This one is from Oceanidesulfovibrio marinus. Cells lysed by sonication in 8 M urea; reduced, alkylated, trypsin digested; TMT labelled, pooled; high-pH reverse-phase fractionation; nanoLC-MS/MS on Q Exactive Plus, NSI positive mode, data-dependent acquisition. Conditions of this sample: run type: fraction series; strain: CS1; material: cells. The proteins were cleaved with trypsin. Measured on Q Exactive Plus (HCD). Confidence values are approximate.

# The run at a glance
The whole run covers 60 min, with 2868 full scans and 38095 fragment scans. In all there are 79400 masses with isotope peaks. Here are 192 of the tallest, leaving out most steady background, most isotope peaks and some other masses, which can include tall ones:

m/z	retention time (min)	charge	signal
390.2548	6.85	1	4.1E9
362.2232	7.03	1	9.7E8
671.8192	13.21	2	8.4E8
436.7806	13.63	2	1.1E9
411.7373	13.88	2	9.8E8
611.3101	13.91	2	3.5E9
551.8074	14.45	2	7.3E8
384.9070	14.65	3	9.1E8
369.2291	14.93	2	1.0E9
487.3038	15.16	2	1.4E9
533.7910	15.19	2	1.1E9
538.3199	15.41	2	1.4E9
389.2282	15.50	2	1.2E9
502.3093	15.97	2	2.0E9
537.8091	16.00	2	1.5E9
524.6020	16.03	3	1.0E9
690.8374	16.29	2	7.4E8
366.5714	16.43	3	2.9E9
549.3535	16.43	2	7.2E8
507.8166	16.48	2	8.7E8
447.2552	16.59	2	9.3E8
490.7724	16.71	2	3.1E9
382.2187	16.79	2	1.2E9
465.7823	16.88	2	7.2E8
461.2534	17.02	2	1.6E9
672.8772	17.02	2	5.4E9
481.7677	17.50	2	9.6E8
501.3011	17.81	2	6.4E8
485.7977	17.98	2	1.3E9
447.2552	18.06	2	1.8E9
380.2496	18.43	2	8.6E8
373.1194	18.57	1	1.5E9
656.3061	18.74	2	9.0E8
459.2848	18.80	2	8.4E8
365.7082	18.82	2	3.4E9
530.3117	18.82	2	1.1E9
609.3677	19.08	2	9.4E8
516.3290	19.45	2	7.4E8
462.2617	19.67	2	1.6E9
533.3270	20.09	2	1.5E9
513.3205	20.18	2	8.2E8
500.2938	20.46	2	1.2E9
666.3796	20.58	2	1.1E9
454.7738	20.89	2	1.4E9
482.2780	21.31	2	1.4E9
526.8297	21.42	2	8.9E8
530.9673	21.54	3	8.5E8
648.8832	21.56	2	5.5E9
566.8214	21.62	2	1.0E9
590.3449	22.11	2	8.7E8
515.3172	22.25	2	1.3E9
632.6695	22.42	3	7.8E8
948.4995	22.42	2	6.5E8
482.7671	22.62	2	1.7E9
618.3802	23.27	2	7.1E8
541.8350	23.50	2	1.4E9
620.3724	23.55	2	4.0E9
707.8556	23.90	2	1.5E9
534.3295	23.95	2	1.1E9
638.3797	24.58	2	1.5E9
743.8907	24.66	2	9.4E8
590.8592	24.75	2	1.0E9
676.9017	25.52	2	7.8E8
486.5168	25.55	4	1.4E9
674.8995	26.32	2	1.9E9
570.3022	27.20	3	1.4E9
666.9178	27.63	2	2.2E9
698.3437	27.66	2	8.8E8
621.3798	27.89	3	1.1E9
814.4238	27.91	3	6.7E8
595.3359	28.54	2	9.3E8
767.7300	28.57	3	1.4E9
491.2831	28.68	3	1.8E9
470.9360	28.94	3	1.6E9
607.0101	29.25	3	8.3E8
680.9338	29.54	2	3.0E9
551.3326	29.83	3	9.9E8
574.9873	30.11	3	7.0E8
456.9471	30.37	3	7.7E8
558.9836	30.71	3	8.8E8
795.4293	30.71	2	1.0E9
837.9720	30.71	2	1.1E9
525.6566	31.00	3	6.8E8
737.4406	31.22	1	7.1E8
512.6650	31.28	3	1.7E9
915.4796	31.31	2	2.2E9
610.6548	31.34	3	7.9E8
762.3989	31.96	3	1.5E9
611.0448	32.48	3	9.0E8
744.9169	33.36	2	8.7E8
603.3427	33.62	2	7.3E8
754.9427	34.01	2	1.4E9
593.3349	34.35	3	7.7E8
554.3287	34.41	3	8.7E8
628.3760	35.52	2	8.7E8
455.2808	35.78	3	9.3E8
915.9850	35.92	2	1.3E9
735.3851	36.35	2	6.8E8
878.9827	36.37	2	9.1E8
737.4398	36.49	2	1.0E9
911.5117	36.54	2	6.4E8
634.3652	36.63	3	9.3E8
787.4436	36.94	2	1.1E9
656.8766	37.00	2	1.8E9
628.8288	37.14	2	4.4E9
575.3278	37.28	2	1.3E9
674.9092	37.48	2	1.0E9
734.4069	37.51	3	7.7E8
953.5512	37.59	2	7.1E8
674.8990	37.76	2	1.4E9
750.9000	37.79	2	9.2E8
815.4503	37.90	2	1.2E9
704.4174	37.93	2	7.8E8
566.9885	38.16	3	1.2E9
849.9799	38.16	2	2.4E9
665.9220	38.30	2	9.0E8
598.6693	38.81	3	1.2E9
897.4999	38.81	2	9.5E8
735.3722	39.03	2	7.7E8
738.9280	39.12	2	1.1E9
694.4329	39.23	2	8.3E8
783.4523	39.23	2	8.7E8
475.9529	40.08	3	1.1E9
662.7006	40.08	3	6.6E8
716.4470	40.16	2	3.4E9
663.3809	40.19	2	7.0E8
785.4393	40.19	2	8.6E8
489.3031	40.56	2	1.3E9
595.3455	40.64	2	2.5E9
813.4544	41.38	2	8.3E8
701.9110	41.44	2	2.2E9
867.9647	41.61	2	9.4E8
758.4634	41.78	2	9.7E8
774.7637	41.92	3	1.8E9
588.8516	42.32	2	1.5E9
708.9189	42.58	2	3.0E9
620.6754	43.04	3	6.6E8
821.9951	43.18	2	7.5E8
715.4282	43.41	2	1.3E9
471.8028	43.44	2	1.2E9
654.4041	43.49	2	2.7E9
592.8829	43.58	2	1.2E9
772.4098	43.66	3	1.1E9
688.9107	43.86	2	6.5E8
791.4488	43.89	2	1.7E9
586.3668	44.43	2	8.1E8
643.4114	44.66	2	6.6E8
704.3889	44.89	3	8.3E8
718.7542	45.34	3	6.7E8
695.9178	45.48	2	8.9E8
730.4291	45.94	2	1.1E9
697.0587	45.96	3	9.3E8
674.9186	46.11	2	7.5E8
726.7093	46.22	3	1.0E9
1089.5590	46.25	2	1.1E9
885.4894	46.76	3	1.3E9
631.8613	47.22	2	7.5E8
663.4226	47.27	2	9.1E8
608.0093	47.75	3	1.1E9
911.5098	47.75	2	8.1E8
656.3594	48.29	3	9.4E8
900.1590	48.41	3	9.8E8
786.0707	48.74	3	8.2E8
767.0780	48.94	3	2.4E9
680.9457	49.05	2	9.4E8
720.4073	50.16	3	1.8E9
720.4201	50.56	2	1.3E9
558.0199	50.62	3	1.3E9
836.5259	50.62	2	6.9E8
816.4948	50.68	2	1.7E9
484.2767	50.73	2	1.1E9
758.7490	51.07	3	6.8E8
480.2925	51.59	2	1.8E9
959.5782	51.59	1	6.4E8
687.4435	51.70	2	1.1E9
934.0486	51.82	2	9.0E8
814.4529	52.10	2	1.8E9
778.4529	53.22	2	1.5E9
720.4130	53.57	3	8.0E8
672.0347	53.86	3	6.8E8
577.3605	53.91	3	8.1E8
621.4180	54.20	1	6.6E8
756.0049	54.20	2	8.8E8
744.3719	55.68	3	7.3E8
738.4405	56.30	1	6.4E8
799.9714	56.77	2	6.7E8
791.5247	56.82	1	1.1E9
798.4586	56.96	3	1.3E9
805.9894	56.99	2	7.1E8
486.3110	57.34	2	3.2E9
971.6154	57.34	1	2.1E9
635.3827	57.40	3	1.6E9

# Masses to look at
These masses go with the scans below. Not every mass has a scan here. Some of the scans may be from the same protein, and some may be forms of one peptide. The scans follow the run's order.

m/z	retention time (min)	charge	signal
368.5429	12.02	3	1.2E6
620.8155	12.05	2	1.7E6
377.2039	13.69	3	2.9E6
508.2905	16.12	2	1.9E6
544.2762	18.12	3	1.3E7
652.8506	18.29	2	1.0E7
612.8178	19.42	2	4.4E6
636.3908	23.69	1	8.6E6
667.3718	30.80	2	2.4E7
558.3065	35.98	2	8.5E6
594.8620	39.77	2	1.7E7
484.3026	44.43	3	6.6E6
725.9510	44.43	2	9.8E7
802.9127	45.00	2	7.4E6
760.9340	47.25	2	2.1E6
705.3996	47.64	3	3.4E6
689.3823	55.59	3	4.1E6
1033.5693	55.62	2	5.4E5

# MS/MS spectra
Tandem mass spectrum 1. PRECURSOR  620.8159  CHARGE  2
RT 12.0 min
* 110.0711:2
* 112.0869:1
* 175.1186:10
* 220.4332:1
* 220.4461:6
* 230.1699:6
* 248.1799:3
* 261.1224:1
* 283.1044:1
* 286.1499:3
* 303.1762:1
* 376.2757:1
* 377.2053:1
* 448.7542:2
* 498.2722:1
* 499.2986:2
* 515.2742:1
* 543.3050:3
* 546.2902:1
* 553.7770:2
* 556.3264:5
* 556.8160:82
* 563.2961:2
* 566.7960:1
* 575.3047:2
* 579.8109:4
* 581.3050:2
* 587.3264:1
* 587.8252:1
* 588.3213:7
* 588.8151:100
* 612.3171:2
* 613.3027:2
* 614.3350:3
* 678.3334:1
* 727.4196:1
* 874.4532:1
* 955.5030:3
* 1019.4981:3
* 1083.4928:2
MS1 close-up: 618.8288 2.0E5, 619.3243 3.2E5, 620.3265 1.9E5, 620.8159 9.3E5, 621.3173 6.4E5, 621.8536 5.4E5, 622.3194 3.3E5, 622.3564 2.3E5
Sequence: [TMT6plex]-M[Oxidation]ATELM[Oxidation]QR (0.90)
From: Motility protein (DQK91_14700, A0A6P1ZEW8)
Peak labels:
* 110.0711:2 <?>
* 112.0869:1 <imm R-17>
* 175.1186:10 <y1>
* 220.4332:1 <?>
* 220.4461:6 <?>
* 230.1699:6 <cleaved tag>
* 248.1799:3 <?>
* 261.1224:1 <?>
* 283.1044:1 <?>
* 286.1499:3 <y2-17>
* 303.1762:1 <y2>
* 376.2757:1 <?>
* 377.2053:1 <b1>
* 448.7542:2 <?>
* 498.2722:1 <?>
* 499.2986:2 <y4-64>
* 515.2742:1 <?>
* 543.3050:3 <?>
* 546.2902:1 <?>
* 553.7770:2 <?>
* 556.3264:5 <?>
* 556.8160:82 <?>
* 563.2961:2 <y4>
* 566.7960:1 <?>
* 575.3047:2 <?>
* 579.8109:4 <?>
* 581.3050:2 <?>
* 587.3264:1 <?>
* 587.8252:1 <?>
* 588.3213:7 <?>
* 588.8151:100 <parent-64^2+>
* 612.3171:2 <?>
* 613.3027:2 <?>
* 614.3350:3 <b4-64>
* 678.3334:1 <b4>
* 727.4196:1 <b5-64>
* 874.4532:1 <b6-64>
* 955.5030:3 <?>
* 1019.4981:3 <?>
* 1083.4928:2 <?>

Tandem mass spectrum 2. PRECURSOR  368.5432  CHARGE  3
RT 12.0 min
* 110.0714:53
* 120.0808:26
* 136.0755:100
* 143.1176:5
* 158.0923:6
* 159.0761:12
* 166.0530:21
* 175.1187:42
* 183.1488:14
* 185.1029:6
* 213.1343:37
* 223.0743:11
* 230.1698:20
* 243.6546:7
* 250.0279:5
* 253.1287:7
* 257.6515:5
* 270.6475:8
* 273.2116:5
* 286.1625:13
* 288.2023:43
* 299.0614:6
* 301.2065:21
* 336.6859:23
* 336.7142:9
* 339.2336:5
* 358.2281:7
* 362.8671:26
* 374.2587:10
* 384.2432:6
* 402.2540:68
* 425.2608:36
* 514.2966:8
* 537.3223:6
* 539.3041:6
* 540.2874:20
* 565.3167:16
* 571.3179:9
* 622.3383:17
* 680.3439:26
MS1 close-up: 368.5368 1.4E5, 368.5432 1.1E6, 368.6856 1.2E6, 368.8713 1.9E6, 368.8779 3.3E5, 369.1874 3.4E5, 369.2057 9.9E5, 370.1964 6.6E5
Sequence: [TMT6plex]-TAYGIGHR (0.98)
From: Putative nickel insertion protein (larC, A0ABX6NDQ7)
Peak labels:
* 110.0714:53 <imm H>
* 120.0808:26 <?>
* 136.0755:100 <imm Y>
* 143.1176:5 <?>
* 158.0923:6 <y1-17>
* 159.0761:12 <?>
* 166.0530:21 <?>
* 175.1187:42 <y1>
* 183.1488:14 <?>
* 185.1029:6 <y3^2+>
* 213.1343:37 <?>
* 223.0743:11 <?>
* 230.1698:20 <cleaved tag>
* 243.6546:7 <?>
* 250.0279:5 <?>
* 253.1287:7 <?>
* 257.6515:5 <?>
* 270.6475:8 <?>
* 273.2116:5 <?>
* 286.1625:13 <?>
* 288.2023:43 <?>
* 299.0614:6 <?>
* 301.2065:21 <?>
* 336.6859:23 <?>
* 336.7142:9 <?>
* 339.2336:5 <?>
* 358.2281:7 <?>
* 362.8671:26 <parent-17^3+>
* 374.2587:10 <a2>
* 384.2432:6 <b2-18>
* 402.2540:68 <b2>
* 425.2608:36 <?>
* 514.2966:8 <?>
* 537.3223:6 <a3>
* 539.3041:6 <y5>
* 540.2874:20 <?>
* 565.3167:16 <b3>
* 571.3179:9 <?>
* 622.3383:17 <b4>
* 680.3439:26 <?>

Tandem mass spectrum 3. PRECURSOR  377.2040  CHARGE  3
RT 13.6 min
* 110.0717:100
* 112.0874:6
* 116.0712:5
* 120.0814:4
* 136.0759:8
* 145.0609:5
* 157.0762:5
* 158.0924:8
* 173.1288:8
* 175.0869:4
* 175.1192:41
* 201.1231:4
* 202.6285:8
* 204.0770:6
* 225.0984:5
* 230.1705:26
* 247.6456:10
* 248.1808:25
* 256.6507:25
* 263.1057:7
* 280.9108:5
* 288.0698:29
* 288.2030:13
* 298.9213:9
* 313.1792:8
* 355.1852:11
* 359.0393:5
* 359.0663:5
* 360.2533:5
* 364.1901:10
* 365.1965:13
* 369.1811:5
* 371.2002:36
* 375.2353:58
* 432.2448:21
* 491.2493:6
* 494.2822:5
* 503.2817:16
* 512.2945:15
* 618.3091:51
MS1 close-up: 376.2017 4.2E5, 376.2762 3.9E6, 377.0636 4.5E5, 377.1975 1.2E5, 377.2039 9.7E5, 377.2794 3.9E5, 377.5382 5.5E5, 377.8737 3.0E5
Sequence: [TMT6plex]-W[Oxidation]ADHSLR (0.90)
From: Uncharacterized protein (DQK91_06875, A0A6P1ZLS8)
Peak labels:
* 110.0717:100 <imm H>
* 112.0874:6 <imm R-17>
* 116.0712:5 <?>
* 120.0814:4 <?>
* 136.0759:8 <?>
* 145.0609:5 <?>
* 157.0762:5 <?>
* 158.0924:8 <y1-17>
* 173.1288:8 <int(SL-28)>
* 175.0869:4 <?>
* 175.1192:41 <y1>
* 201.1231:4 <int(SL)>
* 202.6285:8 <?>
* 204.0770:6 <?>
* 225.0984:5 <int(HS)>
* 230.1705:26 <cleaved tag>
* 247.6456:10 <y4-18^2+>
* 248.1808:25 <?>
* 256.6507:25 <y4^2+>
* 263.1057:7 <?>
* 280.9108:5 <?>
* 288.0698:29 <?>
* 288.2030:13 <y2>
* 298.9213:9 <?>
* 313.1792:8 <?>
* 355.1852:11 <?>
* 359.0393:5 <?>
* 359.0663:5 <?>
* 360.2533:5 <?>
* 364.1901:10 <?>
* 365.1965:13 <?>
* 369.1811:5 <b4-18^2+>
* 371.2002:36 <parent-18^3+>
* 375.2353:58 <y3>
* 432.2448:21 <b1>
* 491.2493:6 <?>
* 494.2822:5 <y4-18>
* 503.2817:16 <b2>
* 512.2945:15 <y4>
* 618.3091:51 <b3>

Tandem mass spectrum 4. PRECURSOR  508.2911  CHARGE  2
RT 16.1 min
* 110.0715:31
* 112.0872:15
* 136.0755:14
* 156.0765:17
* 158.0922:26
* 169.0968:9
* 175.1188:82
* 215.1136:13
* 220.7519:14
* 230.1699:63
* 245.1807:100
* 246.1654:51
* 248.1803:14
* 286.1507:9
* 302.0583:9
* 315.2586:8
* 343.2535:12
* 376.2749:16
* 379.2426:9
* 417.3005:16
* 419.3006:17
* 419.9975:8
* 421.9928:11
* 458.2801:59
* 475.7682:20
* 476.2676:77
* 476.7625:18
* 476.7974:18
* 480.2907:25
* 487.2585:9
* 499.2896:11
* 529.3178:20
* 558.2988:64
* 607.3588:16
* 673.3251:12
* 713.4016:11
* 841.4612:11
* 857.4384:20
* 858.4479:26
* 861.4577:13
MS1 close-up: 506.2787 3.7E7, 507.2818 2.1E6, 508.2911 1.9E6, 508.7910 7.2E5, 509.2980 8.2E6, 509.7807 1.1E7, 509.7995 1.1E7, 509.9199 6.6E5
Sequence: [TMT6plex]-LDAPSAGR (0.99)
From: ATP-binding cassette domain-containing protein (E8L03_15060, A0ABX6NHQ5)
Peak labels:
* 110.0715:31 <?>
* 112.0872:15 <imm R-17>
* 136.0755:14 <?>
* 156.0765:17 <?>
* 158.0922:26 <y1-17>
* 169.0968:9 <?>
* 175.1188:82 <y1>
* 215.1136:13 <y2-17>
* 220.7519:14 <?>
* 230.1699:63 <cleaved tag>
* 245.1807:100 <?>
* 246.1654:51 <?>
* 248.1803:14 <?>
* 286.1507:9 <y3-17>
* 302.0583:9 <?>
* 315.2586:8 <a1>
* 343.2535:12 <b1>
* 376.2749:16 <?>
* 379.2426:9 <?>
* 417.3005:16 <?>
* 419.3006:17 <?>
* 419.9975:8 <?>
* 421.9928:11 <?>
* 458.2801:59 <b2>
* 475.7682:20 <?>
* 476.2676:77 <?>
* 476.7625:18 <?>
* 476.7974:18 <?>
* 480.2907:25 <?>
* 487.2585:9 <y5>
* 499.2896:11 <?>
* 529.3178:20 <b3>
* 558.2988:64 <y6>
* 607.3588:16 <?>
* 673.3251:12 <y7>
* 713.4016:11 <b5>
* 841.4612:11 <b7>
* 857.4384:20 <?>
* 858.4479:26 <?>
* 861.4577:13 <?>

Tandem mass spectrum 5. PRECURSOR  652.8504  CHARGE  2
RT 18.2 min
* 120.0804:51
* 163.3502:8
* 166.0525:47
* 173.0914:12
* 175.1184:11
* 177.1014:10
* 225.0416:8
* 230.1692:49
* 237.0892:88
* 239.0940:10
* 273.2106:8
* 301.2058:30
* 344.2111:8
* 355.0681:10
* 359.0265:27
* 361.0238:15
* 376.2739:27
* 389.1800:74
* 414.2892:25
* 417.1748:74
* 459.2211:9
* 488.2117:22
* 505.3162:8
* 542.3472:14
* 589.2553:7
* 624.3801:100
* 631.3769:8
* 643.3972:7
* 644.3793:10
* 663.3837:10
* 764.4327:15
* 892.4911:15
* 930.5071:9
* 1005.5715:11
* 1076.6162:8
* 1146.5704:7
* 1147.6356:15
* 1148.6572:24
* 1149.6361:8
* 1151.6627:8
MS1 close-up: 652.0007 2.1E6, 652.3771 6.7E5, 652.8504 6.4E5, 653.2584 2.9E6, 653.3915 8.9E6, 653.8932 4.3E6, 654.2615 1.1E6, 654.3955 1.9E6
Sequence: [TMT6plex]-NAAVASLNC[Carbamidomethyl]R (0.30) or other (0.70)
From: 4Fe-4S ferredoxin (DQK91_18085, A0A6P1ZBW3), if the peptide is right
Peak labels:
* 120.0804:51 <?>
* 163.3502:8 <?>
* 166.0525:47 <?>
* 173.0914:12 <?>
* 175.1184:11 <y1>
* 177.1014:10 <?>
* 225.0416:8 <?>
* 230.1692:49 <cleaved tag>
* 237.0892:88 <?>
* 239.0940:10 <?>
* 273.2106:8 <?>
* 301.2058:30 <?>
* 344.2111:8 <b1>
* 355.0681:10 <?>
* 359.0265:27 <?>
* 361.0238:15 <?>
* 376.2739:27 <?>
* 389.1800:74 <?>
* 414.2892:25 <?>
* 417.1748:74 <?>
* 459.2211:9 <?>
* 488.2117:22 <?>
* 505.3162:8 <?>
* 542.3472:14 <?>
* 589.2553:7 <?>
* 624.3801:100 <?>
* 631.3769:8 <?>
* 643.3972:7 <?>
* 644.3793:10 <?>
* 663.3837:10 <?>
* 764.4327:15 <?>
* 892.4911:15 <?>
* 930.5071:9 <?>
* 1005.5715:11 <?>
* 1076.6162:8 <?>
* 1146.5704:7 <?>
* 1147.6356:15 <?>
* 1148.6572:24 <?>
* 1149.6361:8 <?>
* 1151.6627:8 <?>

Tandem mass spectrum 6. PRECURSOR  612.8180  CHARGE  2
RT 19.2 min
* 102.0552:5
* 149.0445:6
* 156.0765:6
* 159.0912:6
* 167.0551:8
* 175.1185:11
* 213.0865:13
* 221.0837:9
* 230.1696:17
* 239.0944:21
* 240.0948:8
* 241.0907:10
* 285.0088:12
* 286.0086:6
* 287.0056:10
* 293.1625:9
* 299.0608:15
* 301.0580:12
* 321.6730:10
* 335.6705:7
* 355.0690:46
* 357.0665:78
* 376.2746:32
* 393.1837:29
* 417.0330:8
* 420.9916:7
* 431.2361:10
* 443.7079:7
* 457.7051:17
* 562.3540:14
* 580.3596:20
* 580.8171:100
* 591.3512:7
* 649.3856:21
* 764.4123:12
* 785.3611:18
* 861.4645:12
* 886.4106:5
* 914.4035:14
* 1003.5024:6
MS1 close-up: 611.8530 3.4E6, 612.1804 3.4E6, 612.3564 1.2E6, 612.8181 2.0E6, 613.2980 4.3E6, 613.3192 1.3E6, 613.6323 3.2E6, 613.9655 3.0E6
Sequence: [TMT6plex]-MATELM[Oxidation]QR (0.30) or [TMT6plex]-M[Oxidation]ATELMQR (0.30) or other (0.40)
From: Motility protein (DQK91_14700, A0A6P1ZEW8), if the peptide is right
Peak labels, assuming the first:
* 102.0552:5 <imm E>
* 149.0445:6 <?>
* 156.0765:6 <?>
* 159.0912:6 <?>
* 167.0551:8 <?>
* 175.1185:11 <y1>
* 213.0865:13 <?>
* 221.0837:9 <?>
* 230.1696:17 <cleaved tag>
* 239.0944:21 <?>
* 240.0948:8 <?>
* 241.0907:10 <?>
* 285.0088:12 <?>
* 286.0086:6 <?>
* 287.0056:10 <?>
* 293.1625:9 <?>
* 299.0608:15 <?>
* 301.0580:12 <?>
* 321.6730:10 <?>
* 335.6705:7 <?>
* 355.0690:46 <?>
* 357.0665:78 <?>
* 376.2746:32 <?>
* 393.1837:29 <?>
* 417.0330:8 <?>
* 420.9916:7 <?>
* 431.2361:10 <?>
* 443.7079:7 <?>
* 457.7051:17 <?>
* 562.3540:14 <?>
* 580.3596:20 <?>
* 580.8171:100 <parent-64^2+>
* 591.3512:7 <?>
* 649.3856:21 <?>
* 764.4123:12 <?>
* 785.3611:18 <?>
* 861.4645:12 <?>
* 886.4106:5 <?>
* 914.4035:14 <?>
* 1003.5024:6 <?>

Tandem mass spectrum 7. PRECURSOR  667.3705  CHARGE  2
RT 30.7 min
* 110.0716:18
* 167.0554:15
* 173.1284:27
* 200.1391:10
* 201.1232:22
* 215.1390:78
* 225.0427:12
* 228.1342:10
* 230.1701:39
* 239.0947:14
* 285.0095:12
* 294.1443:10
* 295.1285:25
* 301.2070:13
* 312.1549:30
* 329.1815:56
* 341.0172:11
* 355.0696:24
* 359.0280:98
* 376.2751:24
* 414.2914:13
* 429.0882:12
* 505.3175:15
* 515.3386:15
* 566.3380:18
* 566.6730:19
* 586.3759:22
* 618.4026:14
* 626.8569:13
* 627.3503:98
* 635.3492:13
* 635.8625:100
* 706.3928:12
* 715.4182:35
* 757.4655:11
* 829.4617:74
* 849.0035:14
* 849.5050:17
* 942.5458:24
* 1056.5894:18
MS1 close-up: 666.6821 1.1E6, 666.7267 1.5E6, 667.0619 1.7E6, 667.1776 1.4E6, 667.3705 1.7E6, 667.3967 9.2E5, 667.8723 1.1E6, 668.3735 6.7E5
Sequence: not identified

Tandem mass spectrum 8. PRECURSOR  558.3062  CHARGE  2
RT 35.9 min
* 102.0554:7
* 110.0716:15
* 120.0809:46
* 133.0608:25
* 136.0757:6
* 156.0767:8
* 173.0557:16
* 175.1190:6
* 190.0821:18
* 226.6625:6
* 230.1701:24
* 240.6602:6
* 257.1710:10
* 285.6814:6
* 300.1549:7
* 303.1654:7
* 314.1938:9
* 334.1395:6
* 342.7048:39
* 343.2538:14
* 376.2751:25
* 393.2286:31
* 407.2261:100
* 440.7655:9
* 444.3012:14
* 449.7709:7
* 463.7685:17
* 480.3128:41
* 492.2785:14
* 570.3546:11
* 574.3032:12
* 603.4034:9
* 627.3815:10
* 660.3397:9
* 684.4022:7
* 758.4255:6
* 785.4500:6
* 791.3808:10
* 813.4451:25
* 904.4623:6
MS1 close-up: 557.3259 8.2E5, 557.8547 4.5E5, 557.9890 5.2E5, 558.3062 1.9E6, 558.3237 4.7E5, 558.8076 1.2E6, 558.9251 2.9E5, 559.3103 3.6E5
Sequence: [TMT6plex]-LHFGELGN (0.99)
From: 4Fe-4S ferredoxin (DQK91_18085, A0A6P1ZBW3)
Peak labels:
* 102.0554:7 <imm E>
* 110.0716:15 <imm H>
* 120.0809:46 <imm F>
* 133.0608:25 <y1>
* 136.0757:6 <?>
* 156.0767:8 <?>
* 173.0557:16 <y2-17>
* 175.1190:6 <?>
* 190.0821:18 <y2>
* 226.6625:6 <?>
* 230.1701:24 <cleaved tag>
* 240.6602:6 <?>
* 257.1710:10 <?>
* 285.6814:6 <?>
* 300.1549:7 <int(GEL)>
* 303.1654:7 <y3>
* 314.1938:9 <?>
* 334.1395:6 <int(FGE)>
* 342.7048:39 <b4^2+>
* 343.2538:14 <b1>
* 376.2751:25 <?>
* 393.2286:31 <?>
* 407.2261:100 <b5^2+>
* 440.7655:9 <?>
* 444.3012:14 <?>
* 449.7709:7 <?>
* 463.7685:17 <b6^2+>
* 480.3128:41 <b2>
* 492.2785:14 <b7^2+>
* 570.3546:11 <?>
* 574.3032:12 <?>
* 603.4034:9 <?>
* 627.3815:10 <b3>
* 660.3397:9 <?>
* 684.4022:7 <b4>
* 758.4255:6 <?>
* 785.4500:6 <a5>
* 791.3808:10 <?>
* 813.4451:25 <b5>
* 904.4623:6 <?>

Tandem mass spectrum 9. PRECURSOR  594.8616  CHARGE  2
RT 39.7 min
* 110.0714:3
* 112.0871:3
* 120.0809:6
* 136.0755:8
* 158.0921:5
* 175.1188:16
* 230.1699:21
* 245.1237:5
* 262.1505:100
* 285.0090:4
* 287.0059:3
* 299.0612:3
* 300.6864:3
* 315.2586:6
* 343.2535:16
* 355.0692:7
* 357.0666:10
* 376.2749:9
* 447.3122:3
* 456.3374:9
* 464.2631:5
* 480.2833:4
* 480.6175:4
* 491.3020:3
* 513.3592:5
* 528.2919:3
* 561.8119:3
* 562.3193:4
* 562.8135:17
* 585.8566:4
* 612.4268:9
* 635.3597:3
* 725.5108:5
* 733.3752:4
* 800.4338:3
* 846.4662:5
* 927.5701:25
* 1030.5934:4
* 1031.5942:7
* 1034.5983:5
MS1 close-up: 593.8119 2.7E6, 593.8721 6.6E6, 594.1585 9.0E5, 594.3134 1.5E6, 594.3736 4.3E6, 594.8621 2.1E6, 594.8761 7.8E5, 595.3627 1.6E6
Sequence: [TMT6plex]-LIGVLSDSR (0.99)
From: HD domain-containing protein (DQK91_13795, A0A6P1ZFC5)
Peak labels:
* 110.0714:3 <?>
* 112.0871:3 <imm R-17>
* 120.0809:6 <?>
* 136.0755:8 <?>
* 158.0921:5 <y1-17>
* 175.1188:16 <y1>
* 230.1699:21 <cleaved tag>
* 245.1237:5 <y2-17>
* 262.1505:100 <y2>
* 285.0090:4 <?>
* 287.0059:3 <?>
* 299.0612:3 <?>
* 300.6864:3 <?>
* 315.2586:6 <a1>
* 343.2535:16 <b1>
* 355.0692:7 <?>
* 357.0666:10 <?>
* 376.2749:9 <?>
* 447.3122:3 <?>
* 456.3374:9 <b2>
* 464.2631:5 <?>
* 480.2833:4 <?>
* 480.6175:4 <?>
* 491.3020:3 <?>
* 513.3592:5 <b3>
* 528.2919:3 <?>
* 561.8119:3 <?>
* 562.3193:4 <?>
* 562.8135:17 <?>
* 585.8566:4 <parent-18^2+>
* 612.4268:9 <b4>
* 635.3597:3 <?>
* 725.5108:5 <b5>
* 733.3752:4 <y7>
* 800.4338:3 <?>
* 846.4662:5 <y8>
* 927.5701:25 <b7>
* 1030.5934:4 <?>
* 1031.5942:7 <?>
* 1034.5983:5 <?>

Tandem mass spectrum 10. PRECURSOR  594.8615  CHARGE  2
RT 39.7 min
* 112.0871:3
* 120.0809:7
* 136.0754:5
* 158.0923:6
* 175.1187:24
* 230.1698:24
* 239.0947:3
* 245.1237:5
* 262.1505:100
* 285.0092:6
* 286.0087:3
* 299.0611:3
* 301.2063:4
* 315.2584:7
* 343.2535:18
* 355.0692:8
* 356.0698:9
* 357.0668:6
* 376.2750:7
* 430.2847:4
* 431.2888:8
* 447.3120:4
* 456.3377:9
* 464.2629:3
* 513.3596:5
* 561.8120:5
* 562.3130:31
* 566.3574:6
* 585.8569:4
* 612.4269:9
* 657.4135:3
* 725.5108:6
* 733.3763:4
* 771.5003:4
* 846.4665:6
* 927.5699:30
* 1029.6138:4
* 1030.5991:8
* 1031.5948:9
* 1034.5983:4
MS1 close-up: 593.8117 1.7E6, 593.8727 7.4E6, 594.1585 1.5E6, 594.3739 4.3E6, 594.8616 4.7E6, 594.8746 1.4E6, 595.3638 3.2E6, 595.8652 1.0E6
The same precursor as scan 9 and at about the same time. The peaks in common include that scan's b3, b4, b5, b7, y1, y2, y7 and y8.
Sequence: [TMT6plex]-LIGVLSDSR (0.99)
From: HD domain-containing protein (DQK91_13795, A0A6P1ZFC5)
Peak labels:
* 112.0871:3 <imm R-17>
* 120.0809:7 <?>
* 136.0754:5 <?>
* 158.0923:6 <y1-17>
* 175.1187:24 <y1>
* 230.1698:24 <cleaved tag>
* 239.0947:3 <?>
* 245.1237:5 <y2-17>
* 262.1505:100 <y2>
* 285.0092:6 <?>
* 286.0087:3 <?>
* 299.0611:3 <?>
* 301.2063:4 <?>
* 315.2584:7 <a1>
* 343.2535:18 <b1>
* 355.0692:8 <?>
* 356.0698:9 <?>
* 357.0668:6 <?>
* 376.2750:7 <?>
* 430.2847:4 <?>
* 431.2888:8 <?>
* 447.3120:4 <?>
* 456.3377:9 <b2>
* 464.2629:3 <?>
* 513.3596:5 <b3>
* 561.8120:5 <?>
* 562.3130:31 <?>
* 566.3574:6 <?>
* 585.8569:4 <parent-18^2+>
* 612.4269:9 <b4>
* 657.4135:3 <?>
* 725.5108:6 <b5>
* 733.3763:4 <y7>
* 771.5003:4 <?>
* 846.4665:6 <y8>
* 927.5699:30 <b7>
* 1029.6138:4 <?>
* 1030.5991:8 <?>
* 1031.5948:9 <?>
* 1034.5983:4 <?>

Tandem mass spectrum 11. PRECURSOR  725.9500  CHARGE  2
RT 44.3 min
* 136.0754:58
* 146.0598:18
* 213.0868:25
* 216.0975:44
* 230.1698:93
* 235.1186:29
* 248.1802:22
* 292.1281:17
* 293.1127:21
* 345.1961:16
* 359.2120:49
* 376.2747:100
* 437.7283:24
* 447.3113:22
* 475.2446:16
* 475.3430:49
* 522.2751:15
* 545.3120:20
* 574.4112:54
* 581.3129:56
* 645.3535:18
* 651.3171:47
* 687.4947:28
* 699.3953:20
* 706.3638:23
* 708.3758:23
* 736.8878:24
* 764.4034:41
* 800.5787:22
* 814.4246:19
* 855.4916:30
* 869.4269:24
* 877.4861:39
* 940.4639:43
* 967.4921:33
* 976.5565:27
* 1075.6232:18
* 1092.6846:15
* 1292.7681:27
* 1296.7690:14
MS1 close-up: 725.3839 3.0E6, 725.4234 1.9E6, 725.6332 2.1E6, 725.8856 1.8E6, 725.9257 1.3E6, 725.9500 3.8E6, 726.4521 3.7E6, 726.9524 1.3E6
Sequence: [TMT6plex]-EYELIVVK[TMT6plex] (0.99)
From: 4Fe-4S ferredoxin (DQK91_18085, A0A6P1ZBW3)
Peak labels:
* 136.0754:58 <imm Y>
* 146.0598:18 <?>
* 213.0868:25 <?>
* 216.0975:44 <?>
* 230.1698:93 <cleaved tag>
* 235.1186:29 <?>
* 248.1802:22 <?>
* 292.1281:17 <?>
* 293.1127:21 <int(YE)>
* 345.1961:16 <?>
* 359.2120:49 <b1>
* 376.2747:100 <y1>
* 437.7283:24 <?>
* 447.3113:22 <?>
* 475.2446:16 <?>
* 475.3430:49 <y2>
* 522.2751:15 <b2>
* 545.3120:20 <?>
* 574.4112:54 <y3>
* 581.3129:56 <?>
* 645.3535:18 <?>
* 651.3171:47 <b3>
* 687.4947:28 <y4>
* 699.3953:20 <?>
* 706.3638:23 <?>
* 708.3758:23 <?>
* 736.8878:24 <?>
* 764.4034:41 <b4>
* 800.5787:22 <y5>
* 814.4246:19 <?>
* 855.4916:30 <?>
* 869.4269:24 <?>
* 877.4861:39 <b5>
* 940.4639:43 <?>
* 967.4921:33 <?>
* 976.5565:27 <b6>
* 1075.6232:18 <b7>
* 1092.6846:15 <y7>
* 1292.7681:27 <?>
* 1296.7690:14 <?>

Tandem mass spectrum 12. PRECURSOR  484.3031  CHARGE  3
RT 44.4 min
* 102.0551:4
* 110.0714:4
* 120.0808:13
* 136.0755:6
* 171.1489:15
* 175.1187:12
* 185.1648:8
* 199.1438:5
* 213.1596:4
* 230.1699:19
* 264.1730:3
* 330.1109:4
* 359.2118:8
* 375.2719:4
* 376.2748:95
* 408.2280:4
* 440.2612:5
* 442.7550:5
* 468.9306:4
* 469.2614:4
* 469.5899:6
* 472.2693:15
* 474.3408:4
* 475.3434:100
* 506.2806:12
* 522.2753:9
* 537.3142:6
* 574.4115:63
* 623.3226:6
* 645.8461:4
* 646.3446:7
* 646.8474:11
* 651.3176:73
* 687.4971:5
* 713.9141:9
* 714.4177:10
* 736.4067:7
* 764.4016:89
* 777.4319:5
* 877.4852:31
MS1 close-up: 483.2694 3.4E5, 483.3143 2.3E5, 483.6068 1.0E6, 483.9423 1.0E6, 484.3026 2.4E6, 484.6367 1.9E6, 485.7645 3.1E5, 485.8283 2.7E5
Same neutral mass as scan 11, in a different charge state and at about the same time. The peaks in common include scan 11's b2, b3, b4, b5, y1, y2, y3 and y4.
Sequence: [TMT6plex]-EYELIVVK[TMT6plex] (0.99)
From: 4Fe-4S ferredoxin (DQK91_18085, A0A6P1ZBW3)
Peak labels:
* 102.0551:4 <imm E>
* 110.0714:4 <?>
* 120.0808:13 <?>
* 136.0755:6 <imm Y>
* 171.1489:15 <int(VV-28)>
* 175.1187:12 <?>
* 185.1648:8 <int(IV-28)>
* 199.1438:5 <int(VV)>
* 213.1596:4 <int(IV)>
* 230.1699:19 <cleaved tag>
* 264.1730:3 <?>
* 330.1109:4 <?>
* 359.2118:8 <b1>
* 375.2719:4 <?>
* 376.2748:95 <y1>
* 408.2280:4 <?>
* 440.2612:5 <?>
* 442.7550:5 <?>
* 468.9306:4 <?>
* 469.2614:4 <?>
* 469.5899:6 <?>
* 472.2693:15 <?>
* 474.3408:4 <?>
* 475.3434:100 <y2>
* 506.2806:12 <?>
* 522.2753:9 <b2>
* 537.3142:6 <?>
* 574.4115:63 <y3>
* 623.3226:6 <a3>
* 645.8461:4 <?>
* 646.3446:7 <?>
* 646.8474:11 <?>
* 651.3176:73 <b3>
* 687.4971:5 <y4>
* 713.9141:9 <?>
* 714.4177:10 <?>
* 736.4067:7 <a4>
* 764.4016:89 <b4>
* 777.4319:5 <?>
* 877.4852:31 <b5>

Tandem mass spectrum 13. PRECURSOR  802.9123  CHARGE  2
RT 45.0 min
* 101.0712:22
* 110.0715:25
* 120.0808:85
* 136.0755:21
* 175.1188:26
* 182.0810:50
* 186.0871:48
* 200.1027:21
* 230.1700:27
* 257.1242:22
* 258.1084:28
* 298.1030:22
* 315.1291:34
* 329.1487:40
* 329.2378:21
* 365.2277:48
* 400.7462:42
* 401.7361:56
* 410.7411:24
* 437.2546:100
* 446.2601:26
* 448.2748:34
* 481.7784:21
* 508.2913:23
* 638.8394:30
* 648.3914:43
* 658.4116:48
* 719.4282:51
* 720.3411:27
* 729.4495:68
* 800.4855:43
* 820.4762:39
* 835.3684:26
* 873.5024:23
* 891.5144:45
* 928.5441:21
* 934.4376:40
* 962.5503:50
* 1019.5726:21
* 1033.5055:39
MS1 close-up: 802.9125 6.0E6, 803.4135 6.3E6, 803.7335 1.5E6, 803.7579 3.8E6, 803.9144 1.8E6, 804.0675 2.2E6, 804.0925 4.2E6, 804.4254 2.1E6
Sequence: [TMT6plex]-VYGVATAAGQEFY (0.99)
From: Uncharacterized protein (DQK91_06875, A0A6P1ZLS8)
Peak labels:
* 101.0712:22 <imm Q>
* 110.0715:25 <?>
* 120.0808:85 <imm F>
* 136.0755:21 <imm Y>
* 175.1188:26 <?>
* 182.0810:50 <y1>
* 186.0871:48 <?>
* 200.1027:21 <int(AAG)>
* 230.1700:27 <cleaved tag>
* 257.1242:22 <int(AGQ)>
* 258.1084:28 <?>
* 298.1030:22 <?>
* 315.1291:34 <int(GQE)>
* 329.1487:40 <y2>
* 329.2378:21 <b1>
* 365.2277:48 <?>
* 400.7462:42 <?>
* 401.7361:56 <?>
* 410.7411:24 <?>
* 437.2546:100 <?>
* 446.2601:26 <?>
* 448.2748:34 <?>
* 481.7784:21 <?>
* 508.2913:23 <?>
* 638.8394:30 <?>
* 648.3914:43 <b4>
* 658.4116:48 <?>
* 719.4282:51 <b5>
* 720.3411:27 <?>
* 729.4495:68 <?>
* 800.4855:43 <?>
* 820.4762:39 <b6>
* 835.3684:26 <?>
* 873.5024:23 <b7-18>
* 891.5144:45 <b7>
* 928.5441:21 <?>
* 934.4376:40 <?>
* 962.5503:50 <b8>
* 1019.5726:21 <b9>
* 1033.5055:39 <?>

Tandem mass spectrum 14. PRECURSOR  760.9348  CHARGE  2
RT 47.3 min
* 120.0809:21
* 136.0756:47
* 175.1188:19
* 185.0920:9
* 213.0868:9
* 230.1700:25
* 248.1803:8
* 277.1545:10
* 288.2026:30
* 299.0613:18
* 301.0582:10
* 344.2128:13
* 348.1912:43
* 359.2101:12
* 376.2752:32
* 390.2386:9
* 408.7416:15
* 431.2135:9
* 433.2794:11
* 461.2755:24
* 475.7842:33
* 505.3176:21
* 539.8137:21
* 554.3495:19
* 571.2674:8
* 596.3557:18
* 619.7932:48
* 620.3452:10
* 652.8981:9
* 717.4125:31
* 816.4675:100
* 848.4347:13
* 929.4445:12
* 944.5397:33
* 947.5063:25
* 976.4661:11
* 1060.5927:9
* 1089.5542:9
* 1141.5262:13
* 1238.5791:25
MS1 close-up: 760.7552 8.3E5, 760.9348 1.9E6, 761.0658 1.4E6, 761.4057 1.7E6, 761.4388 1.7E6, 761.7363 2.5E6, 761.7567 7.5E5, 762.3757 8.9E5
Sequence: LAYLLMPVDEK[TMT6plex] (0.98)
From: Uncharacterized protein (DQK91_06875, A0A6P1ZLS8)
Peak labels:
* 120.0809:21 <?>
* 136.0756:47 <imm Y>
* 175.1188:19 <?>
* 185.0920:9 <?>
* 213.0868:9 <?>
* 230.1700:25 <cleaved tag>
* 248.1803:8 <?>
* 277.1545:10 <?>
* 288.2026:30 <?>
* 299.0613:18 <?>
* 301.0582:10 <?>
* 344.2128:13 <?>
* 348.1912:43 <b3>
* 359.2101:12 <?>
* 376.2752:32 <y1>
* 390.2386:9 <int(YLL)>
* 408.7416:15 <?>
* 431.2135:9 <?>
* 433.2794:11 <a4>
* 461.2755:24 <b4>
* 475.7842:33 <?>
* 505.3176:21 <y2>
* 539.8137:21 <?>
* 554.3495:19 <?>
* 571.2674:8 <?>
* 596.3557:18 <?>
* 619.7932:48 <?>
* 620.3452:10 <y3>
* 652.8981:9 <?>
* 717.4125:31 <?>
* 816.4675:100 <y5>
* 848.4347:13 <?>
* 929.4445:12 <?>
* 944.5397:33 <?>
* 947.5063:25 <y6>
* 976.4661:11 <?>
* 1060.5927:9 <y7>
* 1089.5542:9 <?>
* 1141.5262:13 <?>
* 1238.5791:25 <?>

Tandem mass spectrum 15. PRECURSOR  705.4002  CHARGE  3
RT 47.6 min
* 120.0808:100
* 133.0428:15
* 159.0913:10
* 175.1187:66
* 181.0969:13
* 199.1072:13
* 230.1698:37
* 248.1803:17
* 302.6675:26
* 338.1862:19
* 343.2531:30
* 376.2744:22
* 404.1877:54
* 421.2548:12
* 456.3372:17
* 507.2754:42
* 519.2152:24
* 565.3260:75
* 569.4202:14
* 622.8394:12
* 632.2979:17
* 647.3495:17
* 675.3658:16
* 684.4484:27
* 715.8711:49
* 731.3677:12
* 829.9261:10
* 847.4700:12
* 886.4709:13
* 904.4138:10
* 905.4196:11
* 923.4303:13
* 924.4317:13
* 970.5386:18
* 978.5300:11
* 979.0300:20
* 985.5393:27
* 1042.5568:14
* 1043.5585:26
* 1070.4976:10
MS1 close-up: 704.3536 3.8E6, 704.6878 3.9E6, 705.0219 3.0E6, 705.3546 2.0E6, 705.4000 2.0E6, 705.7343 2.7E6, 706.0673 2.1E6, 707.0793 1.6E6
Sequence: [TMT6plex]-LLLDGEDAAAIRPEVFR (0.99)
From: ATP-binding cassette domain-containing protein (E8L03_15060, A0ABX6NHQ5)
Peak labels:
* 120.0808:100 <imm F>
* 133.0428:15 <?>
* 159.0913:10 <?>
* 175.1187:66 <y1>
* 181.0969:13 <?>
* 199.1072:13 <?>
* 230.1698:37 <cleaved tag>
* 248.1803:17 <?>
* 302.6675:26 <?>
* 338.1862:19 <?>
* 343.2531:30 <b1>
* 376.2744:22 <?>
* 404.1877:54 <?>
* 421.2548:12 <y3>
* 456.3372:17 <b2>
* 507.2754:42 <?>
* 519.2152:24 <?>
* 565.3260:75 <y10^2+>
* 569.4202:14 <b3>
* 622.8394:12 <y11^2+>
* 632.2979:17 <?>
* 647.3495:17 <y5>
* 675.3658:16 <?>
* 684.4484:27 <b4>
* 715.8711:49 <y13^2+>
* 731.3677:12 <?>
* 829.9261:10 <y15^2+>
* 847.4700:12 <b14^2+>
* 886.4709:13 <y16^2+>
* 904.4138:10 <?>
* 905.4196:11 <?>
* 923.4303:13 <?>
* 924.4317:13 <?>
* 970.5386:18 <b16^2+>
* 978.5300:11 <?>
* 979.0300:20 <?>
* 985.5393:27 <b7>
* 1042.5568:14 <?>
* 1043.5585:26 <?>
* 1070.4976:10 <?>

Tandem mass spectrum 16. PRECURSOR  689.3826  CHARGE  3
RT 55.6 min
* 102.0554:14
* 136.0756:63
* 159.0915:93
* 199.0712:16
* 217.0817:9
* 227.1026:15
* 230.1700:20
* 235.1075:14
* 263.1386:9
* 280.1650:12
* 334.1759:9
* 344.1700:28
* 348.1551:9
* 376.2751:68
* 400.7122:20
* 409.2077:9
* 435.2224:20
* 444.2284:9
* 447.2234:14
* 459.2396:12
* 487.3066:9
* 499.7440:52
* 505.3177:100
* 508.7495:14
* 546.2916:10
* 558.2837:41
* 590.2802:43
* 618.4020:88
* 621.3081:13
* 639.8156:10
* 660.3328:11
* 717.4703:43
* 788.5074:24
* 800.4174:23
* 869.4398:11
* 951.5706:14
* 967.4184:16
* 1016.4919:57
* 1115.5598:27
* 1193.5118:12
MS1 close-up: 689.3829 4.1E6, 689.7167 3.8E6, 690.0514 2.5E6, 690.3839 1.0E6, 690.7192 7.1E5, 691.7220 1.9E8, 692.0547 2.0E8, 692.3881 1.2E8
Sequence: [TMT6plex]-NDMPLSEVYAVIEK[TMT6plex] (0.99)
From: Putative nickel insertion protein (larC, A0ABX6NDQ7)
Peak labels:
* 102.0554:14 <imm E>
* 136.0756:63 <imm Y>
* 159.0915:93 <?>
* 199.0712:16 <int(SE-18)>
* 217.0817:9 <int(SE)>
* 227.1026:15 <?>
* 230.1700:20 <cleaved tag>
* 235.1075:14 <int(YA)>
* 263.1386:9 <int(VY)>
* 280.1650:12 <?>
* 334.1759:9 <int(VYA)>
* 344.1700:28 <?>
* 348.1551:9 <?>
* 376.2751:68 <y1>
* 400.7122:20 <?>
* 409.2077:9 <?>
* 435.2224:20 <?>
* 444.2284:9 <?>
* 447.2234:14 <?>
* 459.2396:12 <b2>
* 487.3066:9 <y2-18>
* 499.7440:52 <?>
* 505.3177:100 <y2>
* 508.7495:14 <?>
* 546.2916:10 <?>
* 558.2837:41 <?>
* 590.2802:43 <b3>
* 618.4020:88 <y3>
* 621.3081:13 <?>
* 639.8156:10 <?>
* 660.3328:11 <?>
* 717.4703:43 <y4>
* 788.5074:24 <y5>
* 800.4174:23 <b5>
* 869.4398:11 <b6-18>
* 951.5706:14 <y6>
* 967.4184:16 <?>
* 1016.4919:57 <b7>
* 1115.5598:27 <b8>
* 1193.5118:12 <?>

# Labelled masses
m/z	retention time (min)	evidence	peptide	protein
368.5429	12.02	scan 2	[TMT6plex]-TAYGIGHR	larC
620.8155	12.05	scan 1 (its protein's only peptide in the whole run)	[TMT6plex]-M[Oxidation]ATELM[Oxidation]QR	Motility protein (A0A6P1ZEW8) (rests on one peptide)
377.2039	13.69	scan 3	[TMT6plex]-W[Oxidation]ADHSLR	Uncharacterized protein (A0A6P1ZLS8)
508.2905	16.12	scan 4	[TMT6plex]-LDAPSAGR	ATP-binding cassette domain-containing protein (A0ABX6NHQ5)
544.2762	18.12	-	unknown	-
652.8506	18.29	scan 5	[TMT6plex]-NAAVASLNC[Carbamidomethyl]R (only a guess)	4Fe-4S ferredoxin (A0A6P1ZBW3), if the peptide is right
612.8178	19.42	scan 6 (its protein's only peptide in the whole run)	[TMT6plex]-MATELM[Oxidation]QR (only a guess)	Motility protein (A0A6P1ZEW8), if the peptide is right (rests on one peptide)
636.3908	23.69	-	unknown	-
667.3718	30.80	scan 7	unknown	-
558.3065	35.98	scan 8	[TMT6plex]-LHFGELGN	4Fe-4S ferredoxin (A0A6P1ZBW3)
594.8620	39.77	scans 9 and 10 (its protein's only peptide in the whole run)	[TMT6plex]-LIGVLSDSR	HD domain-containing protein (A0A6P1ZFC5) (rests on one peptide)
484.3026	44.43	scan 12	[TMT6plex]-EYELIVVK[TMT6plex]	4Fe-4S ferredoxin (A0A6P1ZBW3)
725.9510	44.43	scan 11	[TMT6plex]-EYELIVVK[TMT6plex]	4Fe-4S ferredoxin (A0A6P1ZBW3)
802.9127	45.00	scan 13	[TMT6plex]-VYGVATAAGQEFY	Uncharacterized protein (A0A6P1ZLS8)
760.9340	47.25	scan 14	LAYLLMPVDEK[TMT6plex]	Uncharacterized protein (A0A6P1ZLS8)
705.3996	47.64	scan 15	[TMT6plex]-LLLDGEDAAAIRPEVFR	ATP-binding cassette domain-containing protein (A0ABX6NHQ5)
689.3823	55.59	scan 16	[TMT6plex]-NDMPLSEVYAVIEK[TMT6plex]	larC
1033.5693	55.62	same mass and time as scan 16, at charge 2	[TMT6plex]-NDMPLSEVYAVIEK[TMT6plex]	larC

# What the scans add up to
- Scans 2 and 16: 2 peptides of Putative nickel insertion protein (larC, A0ABX6NDQ7). These scans cover residues 310-317 and 467-480 of its 483 residues.
- Scans 3, 13 and 14: 3 peptides of Uncharacterized protein (DQK91_06875, A0A6P1ZLS8). These scans cover residues 72-82, 195-201 and 282-294 of its 340 residues.
- Scans 4 and 15: 2 peptides of ATP-binding cassette domain-containing protein (E8L03_15060, A0ABX6NHQ5). These scans cover residues 62-86 of its 233 residues.
- Scans 8, 11 and 12: 2 peptides of 4Fe-4S ferredoxin (DQK91_18085, A0A6P1ZBW3). These scans cover residues 47-54 and 370-377 of its 377 residues. Scan 5 may belong here too.